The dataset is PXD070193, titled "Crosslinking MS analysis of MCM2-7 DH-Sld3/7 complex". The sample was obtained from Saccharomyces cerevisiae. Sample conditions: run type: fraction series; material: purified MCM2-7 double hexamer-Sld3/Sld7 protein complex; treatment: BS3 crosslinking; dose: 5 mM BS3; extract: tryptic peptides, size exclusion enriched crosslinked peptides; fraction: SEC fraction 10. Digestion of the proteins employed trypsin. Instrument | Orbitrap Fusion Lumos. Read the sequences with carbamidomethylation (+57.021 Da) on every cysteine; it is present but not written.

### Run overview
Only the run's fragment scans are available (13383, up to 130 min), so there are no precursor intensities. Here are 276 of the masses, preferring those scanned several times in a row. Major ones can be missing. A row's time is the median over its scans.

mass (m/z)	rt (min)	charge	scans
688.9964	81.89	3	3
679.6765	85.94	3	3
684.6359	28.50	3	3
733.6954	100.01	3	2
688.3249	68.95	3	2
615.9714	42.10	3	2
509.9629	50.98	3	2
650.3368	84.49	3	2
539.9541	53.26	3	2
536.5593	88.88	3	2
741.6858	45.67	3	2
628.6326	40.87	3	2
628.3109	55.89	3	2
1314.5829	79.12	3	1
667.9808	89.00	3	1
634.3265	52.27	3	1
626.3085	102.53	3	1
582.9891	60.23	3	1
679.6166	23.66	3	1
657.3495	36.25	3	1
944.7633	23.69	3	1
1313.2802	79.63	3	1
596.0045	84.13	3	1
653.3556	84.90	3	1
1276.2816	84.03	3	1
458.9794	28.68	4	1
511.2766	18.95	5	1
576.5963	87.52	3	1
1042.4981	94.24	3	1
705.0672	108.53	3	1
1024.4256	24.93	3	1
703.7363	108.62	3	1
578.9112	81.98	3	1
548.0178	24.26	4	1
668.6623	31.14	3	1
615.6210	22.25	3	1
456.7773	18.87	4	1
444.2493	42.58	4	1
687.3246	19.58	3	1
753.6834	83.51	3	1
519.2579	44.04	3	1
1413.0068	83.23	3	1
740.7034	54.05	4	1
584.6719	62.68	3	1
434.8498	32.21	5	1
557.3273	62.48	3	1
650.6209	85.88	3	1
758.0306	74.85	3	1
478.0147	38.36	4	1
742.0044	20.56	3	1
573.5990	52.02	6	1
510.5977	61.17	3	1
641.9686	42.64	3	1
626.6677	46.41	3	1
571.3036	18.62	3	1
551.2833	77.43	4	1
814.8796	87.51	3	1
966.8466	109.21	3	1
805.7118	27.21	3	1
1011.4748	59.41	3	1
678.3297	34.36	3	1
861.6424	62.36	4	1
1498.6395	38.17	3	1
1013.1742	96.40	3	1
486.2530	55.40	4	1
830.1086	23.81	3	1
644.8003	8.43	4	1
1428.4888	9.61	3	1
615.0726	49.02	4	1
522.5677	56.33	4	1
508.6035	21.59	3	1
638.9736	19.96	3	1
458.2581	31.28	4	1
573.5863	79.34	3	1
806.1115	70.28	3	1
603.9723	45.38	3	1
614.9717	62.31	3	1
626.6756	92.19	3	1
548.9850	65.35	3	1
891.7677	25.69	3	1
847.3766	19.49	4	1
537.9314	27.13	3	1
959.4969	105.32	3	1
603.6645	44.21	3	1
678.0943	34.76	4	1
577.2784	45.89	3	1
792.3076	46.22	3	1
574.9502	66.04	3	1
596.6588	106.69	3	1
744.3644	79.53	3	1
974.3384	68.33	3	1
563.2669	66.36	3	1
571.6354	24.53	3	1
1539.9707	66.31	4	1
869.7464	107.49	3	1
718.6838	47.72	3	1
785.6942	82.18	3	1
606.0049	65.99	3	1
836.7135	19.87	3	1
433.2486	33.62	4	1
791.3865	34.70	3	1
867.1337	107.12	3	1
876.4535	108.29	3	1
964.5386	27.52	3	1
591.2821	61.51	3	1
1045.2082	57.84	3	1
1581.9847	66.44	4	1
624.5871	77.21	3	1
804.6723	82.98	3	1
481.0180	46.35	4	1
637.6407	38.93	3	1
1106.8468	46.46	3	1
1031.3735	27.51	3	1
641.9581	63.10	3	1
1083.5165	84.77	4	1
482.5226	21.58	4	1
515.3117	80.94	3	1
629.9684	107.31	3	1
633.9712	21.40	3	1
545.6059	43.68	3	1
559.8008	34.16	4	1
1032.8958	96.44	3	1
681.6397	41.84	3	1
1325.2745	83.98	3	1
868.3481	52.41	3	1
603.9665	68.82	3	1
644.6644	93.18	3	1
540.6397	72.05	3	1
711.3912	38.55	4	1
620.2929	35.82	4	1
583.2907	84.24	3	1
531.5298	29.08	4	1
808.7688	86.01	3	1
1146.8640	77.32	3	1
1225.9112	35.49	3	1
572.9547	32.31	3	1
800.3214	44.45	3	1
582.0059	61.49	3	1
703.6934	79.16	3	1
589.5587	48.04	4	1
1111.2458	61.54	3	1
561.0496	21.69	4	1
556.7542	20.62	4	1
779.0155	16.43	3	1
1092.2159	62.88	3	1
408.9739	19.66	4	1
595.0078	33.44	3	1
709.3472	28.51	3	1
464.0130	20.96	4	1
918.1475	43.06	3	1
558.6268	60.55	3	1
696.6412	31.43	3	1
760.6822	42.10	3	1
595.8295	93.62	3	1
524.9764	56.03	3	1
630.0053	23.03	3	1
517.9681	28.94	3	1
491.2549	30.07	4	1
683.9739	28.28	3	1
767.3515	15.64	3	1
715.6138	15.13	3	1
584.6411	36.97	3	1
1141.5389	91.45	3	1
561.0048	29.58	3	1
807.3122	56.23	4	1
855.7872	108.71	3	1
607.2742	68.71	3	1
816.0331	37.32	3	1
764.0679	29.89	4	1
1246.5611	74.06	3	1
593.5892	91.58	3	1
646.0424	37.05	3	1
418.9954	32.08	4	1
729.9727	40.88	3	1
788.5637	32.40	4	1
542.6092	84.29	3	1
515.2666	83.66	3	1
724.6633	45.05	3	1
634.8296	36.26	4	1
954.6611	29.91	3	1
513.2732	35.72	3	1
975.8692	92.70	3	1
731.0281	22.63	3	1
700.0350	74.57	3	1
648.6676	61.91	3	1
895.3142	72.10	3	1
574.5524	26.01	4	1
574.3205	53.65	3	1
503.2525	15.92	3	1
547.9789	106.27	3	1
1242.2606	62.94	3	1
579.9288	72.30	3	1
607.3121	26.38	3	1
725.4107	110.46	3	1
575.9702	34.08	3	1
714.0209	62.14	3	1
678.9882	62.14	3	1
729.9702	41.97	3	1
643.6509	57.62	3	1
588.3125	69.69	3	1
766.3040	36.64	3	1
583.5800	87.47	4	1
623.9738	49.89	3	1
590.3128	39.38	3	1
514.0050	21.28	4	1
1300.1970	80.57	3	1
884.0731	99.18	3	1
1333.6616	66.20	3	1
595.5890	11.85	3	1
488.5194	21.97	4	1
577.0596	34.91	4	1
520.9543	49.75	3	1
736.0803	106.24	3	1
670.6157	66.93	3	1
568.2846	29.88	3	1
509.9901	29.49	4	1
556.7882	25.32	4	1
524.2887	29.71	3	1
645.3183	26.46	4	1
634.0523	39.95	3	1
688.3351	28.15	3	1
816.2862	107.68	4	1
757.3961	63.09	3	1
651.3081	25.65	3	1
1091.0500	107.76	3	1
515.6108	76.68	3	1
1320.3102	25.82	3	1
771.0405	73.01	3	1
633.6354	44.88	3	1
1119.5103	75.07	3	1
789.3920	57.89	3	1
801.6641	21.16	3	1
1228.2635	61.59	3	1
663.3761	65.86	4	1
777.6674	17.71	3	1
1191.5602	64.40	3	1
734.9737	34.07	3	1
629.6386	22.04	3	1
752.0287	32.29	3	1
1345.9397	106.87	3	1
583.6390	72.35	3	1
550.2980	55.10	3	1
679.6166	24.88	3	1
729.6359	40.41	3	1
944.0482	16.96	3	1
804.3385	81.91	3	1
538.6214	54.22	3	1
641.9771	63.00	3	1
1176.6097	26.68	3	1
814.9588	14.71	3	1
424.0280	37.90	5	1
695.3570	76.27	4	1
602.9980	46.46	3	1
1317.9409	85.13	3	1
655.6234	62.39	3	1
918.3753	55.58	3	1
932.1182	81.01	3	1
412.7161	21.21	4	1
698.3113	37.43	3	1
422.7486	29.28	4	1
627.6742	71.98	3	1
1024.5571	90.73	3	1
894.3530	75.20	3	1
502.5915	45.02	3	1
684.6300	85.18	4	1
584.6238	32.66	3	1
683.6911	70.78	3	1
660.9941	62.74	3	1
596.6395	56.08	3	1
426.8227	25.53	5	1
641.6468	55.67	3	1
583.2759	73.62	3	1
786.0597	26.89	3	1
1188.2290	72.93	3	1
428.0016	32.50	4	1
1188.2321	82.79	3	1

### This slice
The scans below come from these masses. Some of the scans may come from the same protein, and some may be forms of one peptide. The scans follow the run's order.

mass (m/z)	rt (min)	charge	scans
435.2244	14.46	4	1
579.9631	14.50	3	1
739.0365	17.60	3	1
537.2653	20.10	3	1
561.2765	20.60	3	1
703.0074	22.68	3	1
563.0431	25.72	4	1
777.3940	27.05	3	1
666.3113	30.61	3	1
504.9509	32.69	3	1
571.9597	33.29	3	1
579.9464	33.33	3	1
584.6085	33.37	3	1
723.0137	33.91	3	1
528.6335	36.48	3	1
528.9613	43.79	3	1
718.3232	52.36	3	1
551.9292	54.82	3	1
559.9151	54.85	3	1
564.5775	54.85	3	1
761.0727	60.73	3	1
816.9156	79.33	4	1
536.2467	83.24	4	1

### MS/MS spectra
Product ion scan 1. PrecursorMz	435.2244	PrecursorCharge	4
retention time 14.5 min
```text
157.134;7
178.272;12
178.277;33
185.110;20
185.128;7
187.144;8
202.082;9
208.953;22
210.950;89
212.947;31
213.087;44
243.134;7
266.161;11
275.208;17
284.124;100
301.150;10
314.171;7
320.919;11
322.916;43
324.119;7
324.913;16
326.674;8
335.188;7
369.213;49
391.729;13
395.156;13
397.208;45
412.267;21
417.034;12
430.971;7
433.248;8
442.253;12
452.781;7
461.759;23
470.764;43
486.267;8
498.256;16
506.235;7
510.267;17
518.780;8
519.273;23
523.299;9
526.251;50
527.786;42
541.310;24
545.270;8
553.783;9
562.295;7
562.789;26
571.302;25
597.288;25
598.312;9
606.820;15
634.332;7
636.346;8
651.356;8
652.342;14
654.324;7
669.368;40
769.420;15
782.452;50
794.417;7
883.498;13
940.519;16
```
Assigned peaks:
* 275.208 = y2
* 412.267 = y3
* 541.310 = y4
* 669.368 = y5
* 335.188 = y5^2
* 782.452 = y6
* 391.729 = y6^2
* 883.498 = y7
* 442.253 = y7^2
* 940.519 = y8
* 470.764 = y8^2
* 527.786 = y9^2
* 571.302 = y10^2
* 606.820 = y11^2
* 213.087 = b2
* 284.124 = b3
* 397.208 = b4
* 526.251 = b5
* 597.288 = b6
* 523.299 = y4-H2O
* 651.356 = y5-H2O
* 652.342 = y5-NH3
* 326.674 = y5-NH3^2
* 433.248 = y7-H2O^2
* 461.759 = y8-H2O^2
* 518.780 = y9-H2O^2
* 519.273 = y9-NH3^2
* 562.295 = y10-H2O^2
* 562.789 = y10-NH3^2
* 598.312 = y11-NH3^2
* 369.213 = a4
* 498.256 = a5
* 430.971 = prec-NH3^4
* 157.134 = internal-AI-CO
* 185.128 = internal-AI
* 202.082 = internal-SN
* 243.134 = internal-IE
* 266.161 = internal-HK
* 314.171 = internal-AIE
Best match: PDAIEASNGTIQEHKK [99%]

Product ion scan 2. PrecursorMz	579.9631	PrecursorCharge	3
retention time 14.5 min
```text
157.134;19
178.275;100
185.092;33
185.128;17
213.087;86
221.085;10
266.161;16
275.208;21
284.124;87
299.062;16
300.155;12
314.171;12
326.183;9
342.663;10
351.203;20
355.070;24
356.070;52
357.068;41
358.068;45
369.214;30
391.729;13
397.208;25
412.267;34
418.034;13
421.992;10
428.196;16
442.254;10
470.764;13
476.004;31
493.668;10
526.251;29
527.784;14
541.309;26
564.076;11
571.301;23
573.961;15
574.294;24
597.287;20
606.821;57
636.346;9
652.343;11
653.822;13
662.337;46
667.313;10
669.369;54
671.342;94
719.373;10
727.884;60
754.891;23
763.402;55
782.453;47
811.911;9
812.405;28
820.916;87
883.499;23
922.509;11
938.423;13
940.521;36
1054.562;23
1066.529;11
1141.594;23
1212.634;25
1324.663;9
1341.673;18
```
The same neutral mass as scan 1, in a different charge state and at about the same time. Recurring here: that scan's y6^2, y7, y7^2, y8, y8^2, y9^2, y10^2 and y11^2.
Assigned peaks:
* 275.208 = y2
* 412.267 = y3
* 541.309 = y4
* 669.369 = y5
* 782.453 = y6
* 391.729 = y6^2
* 883.499 = y7
* 442.254 = y7^2
* 940.521 = y8
* 470.764 = y8^2
* 1054.562 = y9
* 527.784 = y9^2
* 1141.594 = y10
* 571.301 = y10^2
* 1212.634 = y11
* 606.821 = y11^2
* 1341.673 = y12
* 671.342 = y12^2
* 727.884 = y13^2
* 763.402 = y14^2
* 820.916 = y15^2
* 213.087 = b2
* 284.124 = b3
* 397.208 = b4
* 526.251 = b5
* 597.287 = b6
* 652.343 = y5-NH3
* 326.183 = y5-H2O^2
* 922.509 = y8-H2O
* 662.337 = y12-H2O^2
* 719.373 = y13-NH3^2
* 754.891 = y14-NH3^2
* 811.911 = y15-H2O^2
* 812.405 = y15-NH3^2
* 938.423 = b10-H2O
* 185.092 = a2
* 369.214 = a4
* 573.961 = prec-H2O^3
* 574.294 = prec-NH3^3
* 157.134 = internal-AI-CO
* 185.128 = internal-AI
* 266.161 = internal-HK
* 300.155 = internal-DAI
* 314.171 = internal-AIE
Best match: PDAIEASNGTIQEHKK [99%]

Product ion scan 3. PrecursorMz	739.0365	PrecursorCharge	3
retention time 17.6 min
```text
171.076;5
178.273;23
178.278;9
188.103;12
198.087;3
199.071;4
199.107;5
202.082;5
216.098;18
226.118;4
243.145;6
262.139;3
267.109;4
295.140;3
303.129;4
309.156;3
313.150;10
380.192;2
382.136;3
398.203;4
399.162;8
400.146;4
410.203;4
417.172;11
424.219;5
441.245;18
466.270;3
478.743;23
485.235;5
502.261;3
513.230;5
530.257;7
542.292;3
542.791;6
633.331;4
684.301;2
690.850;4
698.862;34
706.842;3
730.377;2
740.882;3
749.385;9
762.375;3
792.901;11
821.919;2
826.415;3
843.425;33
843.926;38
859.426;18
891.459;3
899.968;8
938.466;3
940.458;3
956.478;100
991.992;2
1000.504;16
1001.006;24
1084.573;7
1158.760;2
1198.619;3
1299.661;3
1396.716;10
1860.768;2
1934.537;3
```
Assigned peaks:
* 633.331 = y5
* 762.375 = y6
* 859.426 = y7
* 956.478 = y8
* 478.743 = y8^2
* 1084.573 = y9
* 542.791 = y9^2
* 1198.619 = y10
* 1299.661 = y11
* 1396.716 = y12
* 698.862 = y12^2
* 749.385 = y13^2
* 792.901 = y14^2
* 843.425 = y15^2
* 899.968 = y16^2
* 1000.504 = y18^2
* 216.098 = b2
* 303.129 = b3
* 417.172 = b4
* 530.257 = b5
* 502.261 = y4-NH3
* 938.466 = y8-H2O
* 891.459 = y16-NH3^2
* 991.992 = y18-NH3^2
* 198.087 = b2-H2O
* 199.071 = b2-NH3
* 399.162 = b4-H2O
* 400.146 = b4-NH3
* 513.230 = b5-NH3
* 188.103 = a2
* 199.107 = internal-TP
* 202.082 = internal-SN
* 243.145 = internal-NK
* 295.140 = internal-PTN-H2O
* 313.150 = internal-PTN
* 441.245 = internal-PTNK
* 843.926 = y15^2 M+1
* 1001.006 = y18^2 M+1
Best match: NTSNITSTPTNKPPENSSK[Acetyl]R [85%] / none of these [15%]

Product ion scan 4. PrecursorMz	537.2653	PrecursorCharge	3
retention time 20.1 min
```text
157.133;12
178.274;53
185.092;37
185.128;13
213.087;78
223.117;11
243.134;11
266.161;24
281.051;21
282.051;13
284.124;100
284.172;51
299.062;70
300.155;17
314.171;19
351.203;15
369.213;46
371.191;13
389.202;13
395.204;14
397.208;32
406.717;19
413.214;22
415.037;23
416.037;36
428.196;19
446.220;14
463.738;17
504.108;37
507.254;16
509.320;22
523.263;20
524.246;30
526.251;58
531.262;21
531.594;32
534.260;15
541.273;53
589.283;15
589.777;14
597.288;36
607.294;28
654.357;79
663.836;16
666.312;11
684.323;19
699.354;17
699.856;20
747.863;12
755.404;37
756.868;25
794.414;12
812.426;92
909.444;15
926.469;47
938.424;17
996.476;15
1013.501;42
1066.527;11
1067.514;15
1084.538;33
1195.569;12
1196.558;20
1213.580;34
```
Relative to scan 2, the neutral mass is about 128.09 Da lighter. Shared peaks include that scan's b2, b3, b4, b5 and b6. Moved by the same mass: scan 2's y3 to 284.172 (y2 here), y4 to 413.214 (y3 here), y5 to 541.273 (y4 here), y6 to 654.357 (y5 here), y7 to 755.404 (y6 here).
Assigned peaks:
* 284.172 = y2
* 413.214 = y3
* 541.273 = y4
* 654.357 = y5
* 755.404 = y6
* 812.426 = y7
* 406.717 = y7^2
* 926.469 = y8
* 463.738 = y8^2
* 1013.501 = y9
* 507.254 = y9^2
* 1084.538 = y10
* 1213.580 = y11
* 607.294 = y11^2
* 663.836 = y12^2
* 699.354 = y13^2
* 756.868 = y14^2
* 213.087 = b2
* 284.124 = b3
* 397.208 = b4
* 526.251 = b5
* 597.288 = b6
* 684.323 = b7
* 266.161 = y2-H2O
* 395.204 = y3-H2O
* 523.263 = y4-H2O
* 524.246 = y4-NH3
* 794.414 = y7-H2O
* 909.444 = y8-NH3
* 996.476 = y9-NH3
* 1066.527 = y10-H2O
* 1067.514 = y10-NH3
* 534.260 = y10-NH3^2
* 1195.569 = y11-H2O
* 1196.558 = y11-NH3
* 747.863 = y14-H2O^2
* 666.312 = b7-H2O
* 938.424 = b10-H2O
* 185.092 = a2
* 369.213 = a4
* 531.262 = prec-H2O^3
* 531.594 = prec-NH3^3
* 157.133 = internal-AI-CO
* 185.128 = internal-AI
* 243.134 = internal-IE
* 300.155 = internal-DAI
* 314.171 = internal-AIE
* 371.191 = internal-IQE
* 699.856 = y13^2 M+1
Best match: PDAIEASNGTIQEHK [99%]

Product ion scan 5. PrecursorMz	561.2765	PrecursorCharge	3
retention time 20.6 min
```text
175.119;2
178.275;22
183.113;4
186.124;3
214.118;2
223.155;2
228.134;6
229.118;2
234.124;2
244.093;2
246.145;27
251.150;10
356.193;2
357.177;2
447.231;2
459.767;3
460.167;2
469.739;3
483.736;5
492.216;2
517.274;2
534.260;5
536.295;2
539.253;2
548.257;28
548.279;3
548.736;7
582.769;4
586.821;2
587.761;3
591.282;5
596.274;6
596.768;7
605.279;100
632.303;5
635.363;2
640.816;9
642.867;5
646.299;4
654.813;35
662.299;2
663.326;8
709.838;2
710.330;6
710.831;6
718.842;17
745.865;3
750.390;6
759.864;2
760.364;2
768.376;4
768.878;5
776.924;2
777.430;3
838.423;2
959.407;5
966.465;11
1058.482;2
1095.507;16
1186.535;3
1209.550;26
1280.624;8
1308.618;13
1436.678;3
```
Assigned peaks:
* 246.145 = y2
* 251.150 = b2
* 536.295 = b4
* 635.363 = b5
* 750.390 = b6
* 966.465 = b8
* 483.736 = b8^2
* 1095.507 = b9
* 548.257 = b9^2
* 1209.550 = b10
* 605.279 = b10^2
* 1308.618 = b11
* 654.813 = b11^2
* 1436.678 = b12
* 718.842 = b12^2
* 768.376 = b13^2
* 228.134 = y2-H2O
* 229.118 = y2-NH3
* 356.193 = y3-H2O
* 357.177 = y3-NH3
* 539.253 = b9-H2O^2
* 596.274 = b10-H2O^2
* 596.768 = b10-NH3^2
* 646.299 = b11-NH3^2
* 709.838 = b12-H2O^2
* 710.330 = b12-NH3^2
* 759.864 = b13-NH3^2
* 223.155 = a2
* 1280.624 = a11
* 186.124 = internal-NV-CO
* 214.118 = internal-NV
* 244.093 = internal-EN
* 460.167 = internal-SEEN
* 710.831 = b12-NH3^2 M+1
* 760.364 = b13-NH3^2 M+1
* 768.878 = b13^2 M+1
Best match: LHERVDSEENVQVQ [99%]

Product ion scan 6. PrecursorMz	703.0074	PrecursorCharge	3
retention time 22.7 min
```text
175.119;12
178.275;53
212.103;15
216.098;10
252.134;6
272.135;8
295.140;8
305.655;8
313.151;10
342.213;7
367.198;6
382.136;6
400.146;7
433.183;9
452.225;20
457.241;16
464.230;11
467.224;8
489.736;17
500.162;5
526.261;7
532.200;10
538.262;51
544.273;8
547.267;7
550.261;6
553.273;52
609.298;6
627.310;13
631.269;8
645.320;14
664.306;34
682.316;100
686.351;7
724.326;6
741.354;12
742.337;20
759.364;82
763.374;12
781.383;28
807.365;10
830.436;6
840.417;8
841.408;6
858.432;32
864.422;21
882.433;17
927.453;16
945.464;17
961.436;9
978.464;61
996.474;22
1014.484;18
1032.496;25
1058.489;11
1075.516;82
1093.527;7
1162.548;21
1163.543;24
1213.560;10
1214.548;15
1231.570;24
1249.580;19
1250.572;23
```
Assigned peaks: no ion series assigned
Best match: no confident match

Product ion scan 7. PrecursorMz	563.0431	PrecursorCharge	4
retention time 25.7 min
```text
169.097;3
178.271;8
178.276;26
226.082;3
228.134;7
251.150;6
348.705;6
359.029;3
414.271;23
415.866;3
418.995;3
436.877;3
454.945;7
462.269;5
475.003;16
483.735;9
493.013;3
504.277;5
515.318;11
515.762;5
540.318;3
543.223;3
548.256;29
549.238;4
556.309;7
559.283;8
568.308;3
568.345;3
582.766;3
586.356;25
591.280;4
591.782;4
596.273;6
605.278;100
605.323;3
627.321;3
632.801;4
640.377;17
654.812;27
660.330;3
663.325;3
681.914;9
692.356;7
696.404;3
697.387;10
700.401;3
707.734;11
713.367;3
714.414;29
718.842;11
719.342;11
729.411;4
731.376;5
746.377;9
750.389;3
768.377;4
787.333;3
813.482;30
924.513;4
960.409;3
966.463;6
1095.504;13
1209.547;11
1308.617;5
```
Against scan 5, this peptide measures about 567.34 Da heavier. Shared peaks include scan 5's b9, b9^2, b10, b10^2, b11, b11^2, b12^2 and b13^2. Shifted by that mass: scan 5's y2 to 813.482 (y8 here).
Assigned peaks:
* 414.271 = y4
* 515.318 = y5
* 586.356 = y6
* 714.414 = y7
* 813.482 = y8
* 251.150 = b2
* 750.389 = b6
* 966.463 = b8
* 483.735 = b8^2
* 1095.504 = b9
* 548.256 = b9^2
* 1209.547 = b10
* 605.278 = b10^2
* 1308.617 = b11
* 654.812 = b11^2
* 436.877 = b11^3
* 718.842 = b12^2
* 768.377 = b13^2
* 568.345 = y6-H2O
* 696.404 = y7-H2O
* 697.387 = y7-NH3
* 348.705 = y7-H2O^2
* 924.513 = y9-NH3
* 462.269 = y9-H2O^2
* 596.273 = b10-H2O^2
* 169.097 = internal-PA
* 228.134 = internal-VQ
* 719.342 = b12^2 M+1
Best match: LHERVDSEENVQVQATPAVK [99%]

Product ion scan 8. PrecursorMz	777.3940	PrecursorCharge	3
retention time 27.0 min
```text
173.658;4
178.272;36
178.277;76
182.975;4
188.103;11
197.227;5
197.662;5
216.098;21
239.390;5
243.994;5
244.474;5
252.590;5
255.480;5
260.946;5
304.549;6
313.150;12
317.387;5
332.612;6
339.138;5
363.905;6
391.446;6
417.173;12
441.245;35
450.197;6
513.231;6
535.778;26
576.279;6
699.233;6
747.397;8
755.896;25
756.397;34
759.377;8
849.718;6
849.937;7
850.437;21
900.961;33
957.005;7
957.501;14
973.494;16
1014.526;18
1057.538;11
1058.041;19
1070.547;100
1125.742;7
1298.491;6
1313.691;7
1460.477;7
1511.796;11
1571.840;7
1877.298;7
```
Against scan 3, this peptide measures about 115.07 Da heavier. Recurring here: that scan's b2 and b4. Moved by the same mass, divided by the ion's charge: scan 3's y10 to 1313.691 (y11 here), y12 to 1511.796 (y13 here), y12^2 to 756.397 (y13^2 here), y14^2 to 850.437 (y15^2 here), y15^2 to 900.961 (y16^2 here).
Assigned peaks:
* 1313.691 = y11
* 1511.796 = y13
* 756.397 = y13^2
* 850.437 = y15^2
* 900.961 = y16^2
* 957.501 = y17^2
* 1014.526 = y18^2
* 1058.041 = y19^2
* 216.098 = b2
* 417.173 = b4
* 747.397 = y13-H2O^2
* 513.231 = b5-NH3
* 188.103 = a2
Best match: NTSNITSTPTN[Deamidated]KPPENSSKRR [75%] / NTSNITSTPTNKPPEN[Deamidated]SSKRR [10%] / none of these [15%]
Positional isomers that this scan does not fully resolve.

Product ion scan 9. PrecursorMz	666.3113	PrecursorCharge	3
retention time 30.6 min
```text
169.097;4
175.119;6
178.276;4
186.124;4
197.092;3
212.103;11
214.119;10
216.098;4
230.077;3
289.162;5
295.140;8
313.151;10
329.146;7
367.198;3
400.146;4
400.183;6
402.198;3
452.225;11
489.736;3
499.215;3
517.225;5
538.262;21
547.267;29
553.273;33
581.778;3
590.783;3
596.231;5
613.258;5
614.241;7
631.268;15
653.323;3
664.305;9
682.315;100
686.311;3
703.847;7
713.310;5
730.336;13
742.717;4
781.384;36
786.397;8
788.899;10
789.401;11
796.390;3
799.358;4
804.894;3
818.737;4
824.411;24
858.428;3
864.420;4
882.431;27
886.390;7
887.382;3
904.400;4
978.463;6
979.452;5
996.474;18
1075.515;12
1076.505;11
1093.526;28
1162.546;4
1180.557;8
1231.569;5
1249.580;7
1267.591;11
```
Assigned peaks:
* 175.119 = y1
* 289.162 = y2
* 452.225 = y3
* 553.273 = y4
* 682.315 = y5
* 781.384 = y6
* 882.431 = y7
* 996.474 = y8
* 1093.526 = y9
* 547.267 = y9^2
* 1180.557 = y10
* 590.783 = y10^2
* 1267.591 = y11
* 214.119 = b2
* 329.146 = b3
* 517.225 = b5
* 631.268 = b6
* 730.336 = b7
* 904.400 = b9
* 664.305 = y5-H2O
* 864.420 = y7-H2O
* 978.463 = y8-H2O
* 979.452 = y8-NH3
* 489.736 = y8-H2O^2
* 1075.515 = y9-H2O
* 1076.505 = y9-NH3
* 538.262 = y9-H2O^2
* 1162.546 = y10-H2O
* 581.778 = y10-H2O^2
* 1249.580 = y11-H2O
* 197.092 = b2-NH3
* 499.215 = b5-H2O
* 613.258 = b6-H2O
* 614.241 = b6-NH3
* 713.310 = b7-NH3
* 799.358 = b8-H2O
* 886.390 = b9-H2O
* 887.382 = b9-NH3
* 186.124 = a2
* 212.103 = internal-PN
* 216.098 = internal-TN
* 230.077 = internal-ND
* 295.140 = internal-PNT-H2O
* 313.151 = internal-PNT
* 400.183 = internal-SPNT
* 402.198 = internal-STNV
Best match: VNDSTNVSSPNTVETYNR [99%]

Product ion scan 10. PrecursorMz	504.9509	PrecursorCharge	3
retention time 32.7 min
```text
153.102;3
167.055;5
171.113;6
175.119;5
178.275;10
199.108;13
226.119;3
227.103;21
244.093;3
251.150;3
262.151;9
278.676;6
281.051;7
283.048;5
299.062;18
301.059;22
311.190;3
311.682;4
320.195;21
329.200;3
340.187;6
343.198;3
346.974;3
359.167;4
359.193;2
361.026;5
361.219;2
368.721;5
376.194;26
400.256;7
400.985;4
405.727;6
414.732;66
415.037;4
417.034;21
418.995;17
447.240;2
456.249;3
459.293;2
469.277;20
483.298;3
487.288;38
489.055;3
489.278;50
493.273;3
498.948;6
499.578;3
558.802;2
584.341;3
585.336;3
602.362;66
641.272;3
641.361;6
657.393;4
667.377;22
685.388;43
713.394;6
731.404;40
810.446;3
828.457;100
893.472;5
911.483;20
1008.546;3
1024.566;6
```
Assigned peaks:
* 175.119 = y1
* 262.151 = y2
* 376.194 = y3
* 489.278 = y4
* 602.362 = y5
* 731.404 = y6
* 828.457 = y7
* 414.732 = y7^2
* 400.256 = b4
* 487.288 = b5
* 584.341 = b6
* 685.388 = b7
* 343.198 = b7^2
* 911.483 = b9
* 456.249 = b9^2
* 1024.566 = b10
* 359.167 = y3-NH3
* 585.336 = y5-NH3
* 713.394 = y6-H2O
* 810.446 = y7-H2O
* 405.727 = y7-H2O^2
* 1008.546 = y9-H2O
* 199.108 = b2-NH3
* 469.277 = b5-H2O
* 667.377 = b7-H2O
* 893.472 = b9-H2O
* 447.240 = b9-H2O^2
* 459.293 = a5
* 657.393 = a7
* 498.948 = prec-H2O^3
* 227.103 = internal-PE
* 340.187 = internal-PEL
* 359.193 = internal-SIAS
Best match: KSIASPTPELLNSR [99%]

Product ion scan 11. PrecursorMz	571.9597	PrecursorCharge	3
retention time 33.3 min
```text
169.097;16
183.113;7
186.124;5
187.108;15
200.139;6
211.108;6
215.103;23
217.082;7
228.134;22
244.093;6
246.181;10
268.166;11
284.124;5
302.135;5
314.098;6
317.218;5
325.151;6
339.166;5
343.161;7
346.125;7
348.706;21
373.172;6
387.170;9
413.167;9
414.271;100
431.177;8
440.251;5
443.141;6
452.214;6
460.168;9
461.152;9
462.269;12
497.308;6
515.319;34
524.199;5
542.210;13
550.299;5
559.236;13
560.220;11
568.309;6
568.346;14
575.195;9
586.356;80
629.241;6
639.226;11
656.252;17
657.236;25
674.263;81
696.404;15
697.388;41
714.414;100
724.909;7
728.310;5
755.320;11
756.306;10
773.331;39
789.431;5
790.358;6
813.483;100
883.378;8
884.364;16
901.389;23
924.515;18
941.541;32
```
Relative to scan 7, this peptide measures about 535.29 Da lighter. The peaks in common include scan 7's y4, y5, y6, y7 and y8. Shifted by that mass: scan 7's b6 to 215.103 (b2 here), b8 to 431.177 (b4 here), b9 to 560.220 (b5 here), b10 to 674.263 (b6 here), b11 to 773.331 (b7 here).
Assigned peaks:
* 246.181 = y2
* 317.218 = y3
* 414.271 = y4
* 515.319 = y5
* 586.356 = y6
* 714.414 = y7
* 813.483 = y8
* 941.541 = y9
* 215.103 = b2
* 302.135 = b3
* 431.177 = b4
* 560.220 = b5
* 674.263 = b6
* 773.331 = b7
* 901.389 = b8
* 497.308 = y5-H2O
* 568.346 = y6-H2O
* 696.404 = y7-H2O
* 697.388 = y7-NH3
* 348.706 = y7-H2O^2
* 924.515 = y9-NH3
* 462.269 = y9-H2O^2
* 284.124 = b3-H2O
* 413.167 = b4-H2O
* 542.210 = b5-H2O
* 656.252 = b6-H2O
* 657.236 = b6-NH3
* 755.320 = b7-H2O
* 756.306 = b7-NH3
* 883.378 = b8-H2O
* 884.364 = b8-NH3
* 187.108 = a2
* 169.097 = internal-PA
* 200.139 = internal-VQ-CO
* 217.082 = internal-SE
* 228.134 = internal-VQ
* 244.093 = internal-EN
* 268.166 = internal-PAV
* 325.151 = internal-ENV-H2O
* 343.161 = internal-ENV
* 346.125 = internal-SEE
* 460.168 = internal-SEEN
* 461.152 = internal-DSEE
Best match: VDSEENVQVQATPAVK [99%]

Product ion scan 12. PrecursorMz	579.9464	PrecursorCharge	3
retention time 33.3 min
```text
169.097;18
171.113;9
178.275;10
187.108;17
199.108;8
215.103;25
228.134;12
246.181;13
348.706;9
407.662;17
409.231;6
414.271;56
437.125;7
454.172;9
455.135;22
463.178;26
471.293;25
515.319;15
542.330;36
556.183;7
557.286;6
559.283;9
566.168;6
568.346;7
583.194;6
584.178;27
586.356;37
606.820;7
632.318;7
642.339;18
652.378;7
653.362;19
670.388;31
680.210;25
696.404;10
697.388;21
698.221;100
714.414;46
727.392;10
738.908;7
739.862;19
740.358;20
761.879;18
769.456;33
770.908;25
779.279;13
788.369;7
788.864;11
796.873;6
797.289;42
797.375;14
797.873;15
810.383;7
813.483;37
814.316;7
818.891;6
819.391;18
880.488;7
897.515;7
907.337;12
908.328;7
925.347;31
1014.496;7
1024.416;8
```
Compared with scan 11, the neutral mass is about 23.96 Da heavier. Recurring here: that scan's b2, y2, y4, y5, y6, y7 and y8. Shifted by that mass: scan 11's b4 to 455.135, b5 to 584.178, b6 to 698.221, b7 to 797.289, b8 to 925.347.
Assigned peaks:
* 246.181 = y2
* 414.271 = y4
* 515.319 = y5
* 586.356 = y6
* 714.414 = y7
* 813.483 = y8
* 215.103 = b2
* 455.135 = b4
* 584.178 = b5
* 698.221 = b6
* 797.289 = b7
* 925.347 = b8
* 1024.416 = b9
* 568.346 = y6-H2O
* 696.404 = y7-H2O
* 697.388 = y7-NH3
* 348.706 = y7-H2O^2
* 437.125 = b4-H2O
* 566.168 = b5-H2O
* 680.210 = b6-H2O
* 779.279 = b7-H2O
* 907.337 = b8-H2O
* 908.328 = b8-NH3
* 187.108 = a2
* 556.183 = a5
* 169.097 = internal-PA
* 171.113 = internal-AV
* 199.108 = internal-TP
* 228.134 = internal-VQ
Best match: VDSEENVQVQATPAVK, carrying an aluminium ion in place of three protons (+23.958 Da) at an undetermined site [90%]

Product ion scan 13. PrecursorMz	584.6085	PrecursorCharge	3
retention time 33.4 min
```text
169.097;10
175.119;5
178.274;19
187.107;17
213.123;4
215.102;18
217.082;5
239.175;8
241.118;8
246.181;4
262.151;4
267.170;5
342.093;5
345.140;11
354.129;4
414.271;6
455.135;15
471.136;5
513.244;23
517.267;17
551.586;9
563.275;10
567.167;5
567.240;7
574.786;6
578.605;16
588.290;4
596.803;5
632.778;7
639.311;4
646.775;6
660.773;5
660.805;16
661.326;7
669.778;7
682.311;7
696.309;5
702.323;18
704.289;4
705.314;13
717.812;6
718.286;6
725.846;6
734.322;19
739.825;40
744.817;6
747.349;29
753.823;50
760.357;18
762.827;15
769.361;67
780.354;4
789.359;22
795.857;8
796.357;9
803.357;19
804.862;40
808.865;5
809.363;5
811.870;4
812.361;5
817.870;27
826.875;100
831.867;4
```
Assigned peaks: no ion series assigned
Best match: unidentified

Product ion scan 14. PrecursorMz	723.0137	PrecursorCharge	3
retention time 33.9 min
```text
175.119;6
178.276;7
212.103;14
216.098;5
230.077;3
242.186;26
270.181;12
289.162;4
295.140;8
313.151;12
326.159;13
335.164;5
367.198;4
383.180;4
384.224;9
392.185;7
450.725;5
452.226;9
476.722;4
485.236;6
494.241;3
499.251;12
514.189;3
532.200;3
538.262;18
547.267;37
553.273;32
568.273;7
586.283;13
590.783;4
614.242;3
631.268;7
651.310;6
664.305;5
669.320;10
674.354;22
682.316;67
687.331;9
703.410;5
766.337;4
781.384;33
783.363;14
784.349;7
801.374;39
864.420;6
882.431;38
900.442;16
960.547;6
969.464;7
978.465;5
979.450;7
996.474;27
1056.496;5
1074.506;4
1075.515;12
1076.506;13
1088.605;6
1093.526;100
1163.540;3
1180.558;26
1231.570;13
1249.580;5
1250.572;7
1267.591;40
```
Against scan 9, this peptide measures about 170.11 Da heavier. The peaks in common include that scan's y6, y7, y8, y9, y9^2, y10, y10^2 and y11. Moved by the same mass: scan 9's b2 to 384.224 (b3 here), b3 to 499.251 (b4 here), b5 to 687.331 (b6 here), b6 to 801.374 (b7 here), b7 to 900.442 (b8 here).
Assigned peaks:
* 175.119 = y1
* 289.162 = y2
* 452.226 = y3
* 553.273 = y4
* 682.316 = y5
* 781.384 = y6
* 882.431 = y7
* 996.474 = y8
* 1093.526 = y9
* 547.267 = y9^2
* 1180.558 = y10
* 590.783 = y10^2
* 1267.591 = y11
* 270.181 = b2
* 384.224 = b3
* 499.251 = b4
* 586.283 = b5
* 687.331 = b6
* 801.374 = b7
* 900.442 = b8
* 450.725 = b8^2
* 494.241 = b9^2
* 1074.506 = b10
* 664.305 = y5-H2O
* 864.420 = y7-H2O
* 978.465 = y8-H2O
* 979.450 = y8-NH3
* 1075.515 = y9-H2O
* 1076.506 = y9-NH3
* 538.262 = y9-H2O^2
* 1163.540 = y10-NH3
* 1249.580 = y11-H2O
* 1250.572 = y11-NH3
* 367.198 = b3-NH3
* 568.273 = b5-H2O
* 669.320 = b6-H2O
* 335.164 = b6-H2O^2
* 783.363 = b7-H2O
* 784.349 = b7-NH3
* 392.185 = b7-H2O^2
* 969.464 = b9-H2O
* 485.236 = b9-H2O^2
* 1056.496 = b10-H2O
* 242.186 = a2
* 212.103 = internal-PN
* 216.098 = internal-TN
* 230.077 = internal-ND
* 295.140 = internal-PNT-H2O
* 313.151 = internal-PNT
Best match: [Acetyl]-KVNDSTNVSSPNTVETYNR [80%] / K[Acetyl]VNDSTNVSSPNTVETYNR [10%]
Positional isomers that this scan does not fully resolve.

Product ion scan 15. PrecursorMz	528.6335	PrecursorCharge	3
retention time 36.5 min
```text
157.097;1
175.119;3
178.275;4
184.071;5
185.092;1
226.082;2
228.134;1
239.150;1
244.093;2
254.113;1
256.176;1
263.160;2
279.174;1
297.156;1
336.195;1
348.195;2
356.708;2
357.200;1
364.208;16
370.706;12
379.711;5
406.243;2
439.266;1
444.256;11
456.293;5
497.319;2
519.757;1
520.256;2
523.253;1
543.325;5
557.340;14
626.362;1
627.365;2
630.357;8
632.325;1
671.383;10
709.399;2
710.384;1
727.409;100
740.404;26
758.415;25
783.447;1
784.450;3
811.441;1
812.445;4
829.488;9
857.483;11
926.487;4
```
Assigned peaks:
* 175.119 = y1
* 456.293 = y4
* 543.325 = y5
* 630.357 = y6
* 727.409 = y7
* 364.208 = y7^2
* 627.365 = y12^2
* 444.256 = b4
* 557.340 = b5
* 279.174 = b5^2
* 671.383 = b6
* 336.195 = b6^2
* 758.415 = b7
* 379.711 = b7^2
* 857.483 = b8
* 439.266 = y4-NH3
* 263.160 = y5-H2O^2
* 709.399 = y7-H2O
* 710.384 = y7-NH3
* 740.404 = b7-H2O
* 370.706 = b7-H2O^2
* 829.488 = a8
* 157.097 = internal-PS-CO
* 185.092 = internal-PS
* 228.134 = internal-IN
Best match: RSSIINSVPSSPALR [99%]

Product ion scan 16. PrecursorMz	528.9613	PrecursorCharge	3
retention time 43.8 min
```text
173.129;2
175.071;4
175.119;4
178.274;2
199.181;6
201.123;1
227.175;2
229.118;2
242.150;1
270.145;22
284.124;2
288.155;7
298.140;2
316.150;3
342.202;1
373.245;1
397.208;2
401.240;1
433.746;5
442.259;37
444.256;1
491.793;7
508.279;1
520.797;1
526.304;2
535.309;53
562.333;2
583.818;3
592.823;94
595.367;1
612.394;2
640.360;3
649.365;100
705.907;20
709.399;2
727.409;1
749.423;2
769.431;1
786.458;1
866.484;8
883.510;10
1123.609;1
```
Assigned peaks:
* 175.119 = y1
* 612.394 = y5
* 786.458 = y7
* 883.510 = y8
* 442.259 = y8^2
* 491.793 = y9^2
* 535.309 = y10^2
* 592.823 = y11^2
* 649.365 = y12^2
* 705.907 = y13^2
* 749.423 = y14^2
* 175.071 = b2
* 288.155 = b3
* 401.240 = b4
* 595.367 = y5-NH3
* 769.431 = y7-NH3
* 866.484 = y8-NH3
* 433.746 = y8-NH3^2
* 526.304 = y10-H2O^2
* 583.818 = y11-H2O^2
* 640.360 = y12-H2O^2
* 270.145 = b3-H2O
* 373.245 = a4
* 173.129 = internal-SI-CO
* 199.181 = internal-II-CO
* 201.123 = internal-SI
* 227.175 = internal-II
* 229.118 = internal-IN[Deamidated]
* 298.140 = internal-IN[Deamidated]S-H2O
* 316.150 = internal-IN[Deamidated]S
* 342.202 = internal-IIN[Deamidated]
Best match: SSIIN[Deamidated]SVPSSPALRR [99%]

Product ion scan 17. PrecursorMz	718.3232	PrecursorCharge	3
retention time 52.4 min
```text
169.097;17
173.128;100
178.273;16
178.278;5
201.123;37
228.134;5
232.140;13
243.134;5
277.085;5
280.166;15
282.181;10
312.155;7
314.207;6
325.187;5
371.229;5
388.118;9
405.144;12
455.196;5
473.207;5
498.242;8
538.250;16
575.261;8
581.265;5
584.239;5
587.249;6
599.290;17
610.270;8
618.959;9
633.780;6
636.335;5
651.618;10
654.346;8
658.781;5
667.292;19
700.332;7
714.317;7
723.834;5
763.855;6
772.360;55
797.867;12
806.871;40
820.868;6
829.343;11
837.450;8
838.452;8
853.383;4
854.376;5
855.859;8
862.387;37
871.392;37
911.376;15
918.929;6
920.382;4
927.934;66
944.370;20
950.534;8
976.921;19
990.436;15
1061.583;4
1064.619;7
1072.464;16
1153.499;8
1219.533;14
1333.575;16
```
Assigned peaks:
* 232.140 = y2
* 498.242 = y4
* 599.290 = y5
* 714.317 = y6
* 829.343 = y7
* 944.370 = y8
* 1072.464 = y9
* 1219.533 = y10
* 610.270 = y10^2
* 1333.575 = y11
* 667.292 = y11^2
* 723.834 = y12^2
* 772.360 = y13^2
* 855.859 = y14^2
* 920.382 = y15^2
* 976.921 = y16^2
* 651.618 = y16^3
* 201.123 = b2
* 314.207 = b3
* 658.781 = y11-NH3^2
* 806.871 = y14-H3PO4^2
* 871.392 = y15-H3PO4^2
* 911.376 = y15-H2O^2
* 927.934 = y16-H3PO4^2
* 173.128 = a2
* 228.134 = internal-LN
* 243.134 = internal-IE
* 325.187 = internal-PLN
Best match: SIIES[Phospho]PLNFKDDDTHEGR [99%]

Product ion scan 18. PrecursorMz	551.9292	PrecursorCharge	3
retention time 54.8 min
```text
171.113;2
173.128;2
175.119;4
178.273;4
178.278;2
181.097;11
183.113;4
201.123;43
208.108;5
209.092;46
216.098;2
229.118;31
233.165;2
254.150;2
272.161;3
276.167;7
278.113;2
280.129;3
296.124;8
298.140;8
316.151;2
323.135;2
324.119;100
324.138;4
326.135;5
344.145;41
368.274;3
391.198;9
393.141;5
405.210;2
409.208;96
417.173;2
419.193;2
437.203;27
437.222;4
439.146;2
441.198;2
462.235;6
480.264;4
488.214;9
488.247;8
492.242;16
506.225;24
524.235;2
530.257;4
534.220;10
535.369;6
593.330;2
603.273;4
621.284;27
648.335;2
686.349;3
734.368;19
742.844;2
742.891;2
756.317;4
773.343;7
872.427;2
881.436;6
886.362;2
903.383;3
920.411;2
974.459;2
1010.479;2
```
Assigned peaks:
* 175.119 = y1
* 276.167 = y2
* 405.210 = y3
* 492.242 = y4
* 621.284 = y5
* 734.368 = y6
* 881.436 = y7
* 1010.479 = y8
* 216.098 = b2
* 417.173 = b4
* 530.257 = b5
* 773.343 = b7
* 920.411 = b8
* 603.273 = y5-H2O
* 756.317 = b7-NH3
* 903.383 = b8-NH3
Best match: TNSNLNEFLESETR [99%]

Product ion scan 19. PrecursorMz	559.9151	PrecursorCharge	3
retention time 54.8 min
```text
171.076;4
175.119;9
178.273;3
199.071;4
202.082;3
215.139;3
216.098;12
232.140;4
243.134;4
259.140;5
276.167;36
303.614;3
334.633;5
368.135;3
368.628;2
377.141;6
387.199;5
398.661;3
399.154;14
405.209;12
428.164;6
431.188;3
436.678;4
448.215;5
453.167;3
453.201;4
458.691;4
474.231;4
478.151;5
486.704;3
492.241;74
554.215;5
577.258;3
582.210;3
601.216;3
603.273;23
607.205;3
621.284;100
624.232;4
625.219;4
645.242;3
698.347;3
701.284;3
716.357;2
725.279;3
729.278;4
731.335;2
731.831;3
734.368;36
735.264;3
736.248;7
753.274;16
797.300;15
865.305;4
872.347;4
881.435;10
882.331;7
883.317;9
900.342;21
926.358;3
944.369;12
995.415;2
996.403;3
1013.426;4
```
Compared with scan 18, this peptide measures about 23.96 Da heavier. Recurring here: that scan's b2, y1, y2, y3, y4, y5, y6 and y7. Moved by the same mass: scan 18's b7 to 797.300, b8 to 944.369.
Assigned peaks:
* 175.119 = y1
* 276.167 = y2
* 405.209 = y3
* 492.241 = y4
* 621.284 = y5
* 734.368 = y6
* 881.435 = y7
* 216.098 = b2
* 797.300 = b7
* 944.369 = b8
* 259.140 = y2-NH3
* 387.199 = y3-H2O
* 474.231 = y4-H2O
* 603.273 = y5-H2O
* 716.357 = y6-H2O
* 199.071 = b2-NH3
* 926.358 = b8-H2O
* 202.082 = internal-NS
* 215.139 = internal-LE-CO
* 243.134 = internal-LE
Best match: TNSNLNEFLESETR plus an aluminium ion in place of three protons (+23.958 Da), site not determined [90%]

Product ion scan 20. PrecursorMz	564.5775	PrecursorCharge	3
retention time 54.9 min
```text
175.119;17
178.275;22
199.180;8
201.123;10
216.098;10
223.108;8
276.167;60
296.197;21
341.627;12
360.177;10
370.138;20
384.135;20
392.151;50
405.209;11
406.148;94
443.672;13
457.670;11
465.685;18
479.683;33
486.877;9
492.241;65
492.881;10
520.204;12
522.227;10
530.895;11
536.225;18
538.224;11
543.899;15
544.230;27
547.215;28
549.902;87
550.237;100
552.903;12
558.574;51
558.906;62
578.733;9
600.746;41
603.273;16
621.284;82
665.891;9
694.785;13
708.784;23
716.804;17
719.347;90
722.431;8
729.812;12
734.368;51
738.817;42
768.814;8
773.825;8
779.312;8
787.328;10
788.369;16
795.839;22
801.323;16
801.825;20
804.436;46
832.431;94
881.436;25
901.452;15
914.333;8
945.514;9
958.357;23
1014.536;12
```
Compared with scan 18, the neutral mass is about 37.94 Da heavier. Shared peaks include scan 18's b2, y1, y2, y3, y4, y5, y6 and y7. Moved by the same mass: scan 18's b8 to 958.357.
Assigned peaks:
* 175.119 = y1
* 276.167 = y2
* 405.209 = y3
* 492.241 = y4
* 621.284 = y5
* 734.368 = y6
* 881.436 = y7
* 738.817 = y12^2
* 492.881 = y12^3
* 795.839 = y13^2
* 530.895 = y13^3
* 216.098 = b2
* 958.357 = b8
* 603.273 = y5-H2O
* 729.812 = y12-H2O^2
* 787.328 = y13-NH3^2
* 558.574 = prec-H2O^3
* 558.906 = prec-NH3^3
Best match: TNSNLNEFLESETR with a calcium ion in place of two protons (+37.947 Da); the site is not settled [90%]

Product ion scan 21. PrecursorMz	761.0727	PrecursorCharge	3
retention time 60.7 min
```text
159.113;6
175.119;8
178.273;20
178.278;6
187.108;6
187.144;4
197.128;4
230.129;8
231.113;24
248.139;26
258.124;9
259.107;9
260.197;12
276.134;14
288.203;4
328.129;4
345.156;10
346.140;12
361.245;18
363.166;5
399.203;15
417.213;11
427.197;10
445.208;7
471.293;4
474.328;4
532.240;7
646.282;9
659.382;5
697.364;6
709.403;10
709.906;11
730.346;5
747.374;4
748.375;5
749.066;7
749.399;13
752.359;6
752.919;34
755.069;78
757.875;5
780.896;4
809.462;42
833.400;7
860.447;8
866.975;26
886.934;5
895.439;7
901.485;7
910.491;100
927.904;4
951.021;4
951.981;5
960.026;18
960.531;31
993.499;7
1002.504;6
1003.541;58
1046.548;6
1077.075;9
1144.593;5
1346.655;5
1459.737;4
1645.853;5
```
Assigned peaks:
* 260.197 = y2
* 361.245 = y3
* 474.328 = y4
* 960.531 = y9
* 709.403 = y13^2
* 752.919 = y14^2
* 809.462 = y15^2
* 866.975 = y16^2
* 910.491 = y17^2
* 960.026 = y18^2
* 1003.541 = y19^2
* 1077.075 = y20^2
* 276.134 = b2
* 363.166 = b3
* 901.485 = y17-H2O^2
* 951.021 = y18-H2O^2
* 258.124 = b2-H2O
* 259.107 = b2-NH3
* 345.156 = b3-H2O
* 346.140 = b3-NH3
* 445.208 = b4-NH3
* 532.240 = b5-NH3
* 646.282 = b6-H2O
* 895.439 = b17-H2O^2
* 951.981 = b18-H2O^2
* 1002.504 = b19-H2O^2
* 248.139 = a2
* 755.069 = prec-H2O^3
* 159.113 = internal-SV-CO
* 187.108 = internal-SV
* 197.128 = internal-VP
* 709.906 = y13^2 M+1
Best match: QFSVSDLSTTRVPNSSTITLK [99%]

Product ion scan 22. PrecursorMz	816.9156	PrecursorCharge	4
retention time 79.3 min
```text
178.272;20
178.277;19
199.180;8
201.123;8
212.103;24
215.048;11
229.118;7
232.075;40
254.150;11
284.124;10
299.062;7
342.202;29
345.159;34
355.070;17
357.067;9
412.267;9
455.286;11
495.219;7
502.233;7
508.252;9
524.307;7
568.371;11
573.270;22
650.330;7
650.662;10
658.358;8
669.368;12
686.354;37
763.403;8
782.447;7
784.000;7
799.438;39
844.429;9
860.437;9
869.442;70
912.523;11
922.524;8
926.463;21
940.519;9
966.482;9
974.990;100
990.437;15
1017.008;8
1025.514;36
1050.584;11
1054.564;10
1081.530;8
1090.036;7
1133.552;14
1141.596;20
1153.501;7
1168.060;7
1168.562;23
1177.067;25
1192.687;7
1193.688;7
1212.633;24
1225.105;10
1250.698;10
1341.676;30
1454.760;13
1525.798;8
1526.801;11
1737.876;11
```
Relative to scan 1, the neutral mass is about 1526.76 Da heavier. The peaks in common include that scan's y3, y5, y6 and y8.
Assigned peaks:
* 412.267 = y3
* 669.368 = y5
* 782.447 = y6
* 940.519 = y8
* 1054.564 = y9
* 1141.596 = y10
* 1212.633 = y11
* 1341.676 = y12
* 1454.760 = y13
* 1525.798 = y14
* 763.403 = y14^2
* 1737.876 = y16
* 869.442 = y16^2
* 926.463 = y17^2
* 974.990 = y18^2
* 650.330 = y18^3
* 1025.514 = y19^2
* 1090.036 = y20^2
* 1133.552 = y21^2
* 1177.067 = y22^2
* 860.437 = y24^3
* 232.075 = b2
* 345.159 = b3
* 573.270 = b5
* 686.354 = b6
* 799.438 = b7
* 912.523 = b8
* 966.482 = y18-NH3^2
* 1017.008 = y19-NH3^2
* 1081.530 = y20-NH3^2
* 1168.060 = y22-H2O^2
* 1168.562 = y22-NH3^2
* 1225.105 = y23-NH3^2
* 658.358 = a6
* 201.123 = internal-LS
* 212.103 = internal-PN
* 229.118 = internal-LD
* 284.124 = internal-PDA
* 342.202 = internal-ILD
* 455.286 = internal-ILDI
* 495.219 = internal-PNPDA
* 502.233 = internal-CILD
* 508.252 = internal-IQEH
* 650.662 = y18^3 M+1
* 1526.801 = y14 M+1
Best match: ACILDILLSSETPNPDAIEASNGTIQEHKK [99%]

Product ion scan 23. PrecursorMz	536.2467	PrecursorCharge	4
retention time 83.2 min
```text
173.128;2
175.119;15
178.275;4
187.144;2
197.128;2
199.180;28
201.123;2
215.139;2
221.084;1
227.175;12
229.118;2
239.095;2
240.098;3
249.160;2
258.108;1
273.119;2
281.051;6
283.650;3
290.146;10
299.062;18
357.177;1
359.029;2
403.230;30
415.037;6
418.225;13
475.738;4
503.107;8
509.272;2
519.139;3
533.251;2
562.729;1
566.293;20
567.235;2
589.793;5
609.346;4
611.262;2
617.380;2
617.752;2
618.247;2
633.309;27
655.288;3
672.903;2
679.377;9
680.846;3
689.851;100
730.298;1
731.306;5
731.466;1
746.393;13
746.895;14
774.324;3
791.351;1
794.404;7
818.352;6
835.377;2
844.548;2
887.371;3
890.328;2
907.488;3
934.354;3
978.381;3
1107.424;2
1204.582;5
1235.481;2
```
Assigned peaks:
* 175.119 = y1
* 290.146 = y2
* 403.230 = y3
* 566.293 = y4
* 283.650 = y4^2
* 679.377 = y5
* 794.404 = y6
* 907.488 = y7
* 215.139 = b2
* 655.288 = b6
* 818.352 = b7
* 978.381 = b8
* 1107.424 = b9
* 1235.481 = b10
* 273.119 = y2-NH3
* 509.272 = y8-H2O^2
* 197.128 = b2-H2O
* 187.144 = a2
* 357.177 = internal-QLD
Best match: ITTSLDYCEQLDLYLDR with an aluminium ion in place of three protons (+23.958 Da); the site is not settled [90%]

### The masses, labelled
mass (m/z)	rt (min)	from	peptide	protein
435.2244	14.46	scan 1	PDAIEASNGTIQEHKK	SLD3
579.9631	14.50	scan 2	PDAIEASNGTIQEHKK	SLD3
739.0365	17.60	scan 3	NTSNITSTPTNKPPENSSK[Acetyl]R	SLD3
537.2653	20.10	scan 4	PDAIEASNGTIQEHK	SLD3
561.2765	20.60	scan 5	LHERVDSEENVQVQ	SLD3
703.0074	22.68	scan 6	not assigned	-
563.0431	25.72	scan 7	LHERVDSEENVQVQATPAVK	SLD3
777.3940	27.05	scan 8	NTSNITSTPTN[Deamidated]KPPENSSKRR (site uncertain)	SLD3
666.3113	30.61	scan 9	VNDSTNVSSPNTVETYNR	SLD3
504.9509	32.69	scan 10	KSIASPTPELLNSR	SLD3
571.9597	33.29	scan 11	VDSEENVQVQATPAVK	SLD3
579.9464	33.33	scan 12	VDSEENVQVQATPAVK, carrying an aluminium ion in place of three protons (+23.958 Da) at an undetermined site	SLD3
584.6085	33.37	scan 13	not assigned	-
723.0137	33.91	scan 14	[Acetyl]-KVNDSTNVSSPNTVETYNR (site uncertain)	SLD3
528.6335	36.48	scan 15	RSSIINSVPSSPALR	SLD3
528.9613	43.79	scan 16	SSIIN[Deamidated]SVPSSPALRR	SLD3
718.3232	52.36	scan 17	SIIES[Phospho]PLNFKDDDTHEGR	SLD3
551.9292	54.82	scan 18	TNSNLNEFLESETR	SLD3
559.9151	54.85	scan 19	TNSNLNEFLESETR plus an aluminium ion in place of three protons (+23.958 Da), site not determined	SLD3
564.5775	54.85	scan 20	TNSNLNEFLESETR and a calcium ion in place of two protons (+37.947 Da), position not fixed by the fragments	SLD3
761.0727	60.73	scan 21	QFSVSDLSTTRVPNSSTITLK	SLD3
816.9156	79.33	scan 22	ACILDILLSSETPNPDAIEASNGTIQEHKK	SLD3
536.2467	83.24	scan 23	ITTSLDYCEQLDLYLDR with an aluminium ion in place of three protons (+23.958 Da) (unlocalised)	SLD3

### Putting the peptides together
- Scans 1, 2, 3, 4, 5, 7, 8, 9, 10, 11, 12, 14, 15, 16, 17, 18, 19, 20, 21, 22 and 23: 17 peptides of DNA replication regulator SLD3 (SLD3, P53135). These scans cover residues 333-379, 430-448, 457-472, 481-508, 532-552, 585-604, 618-635 and 637-657 of its 668 residues.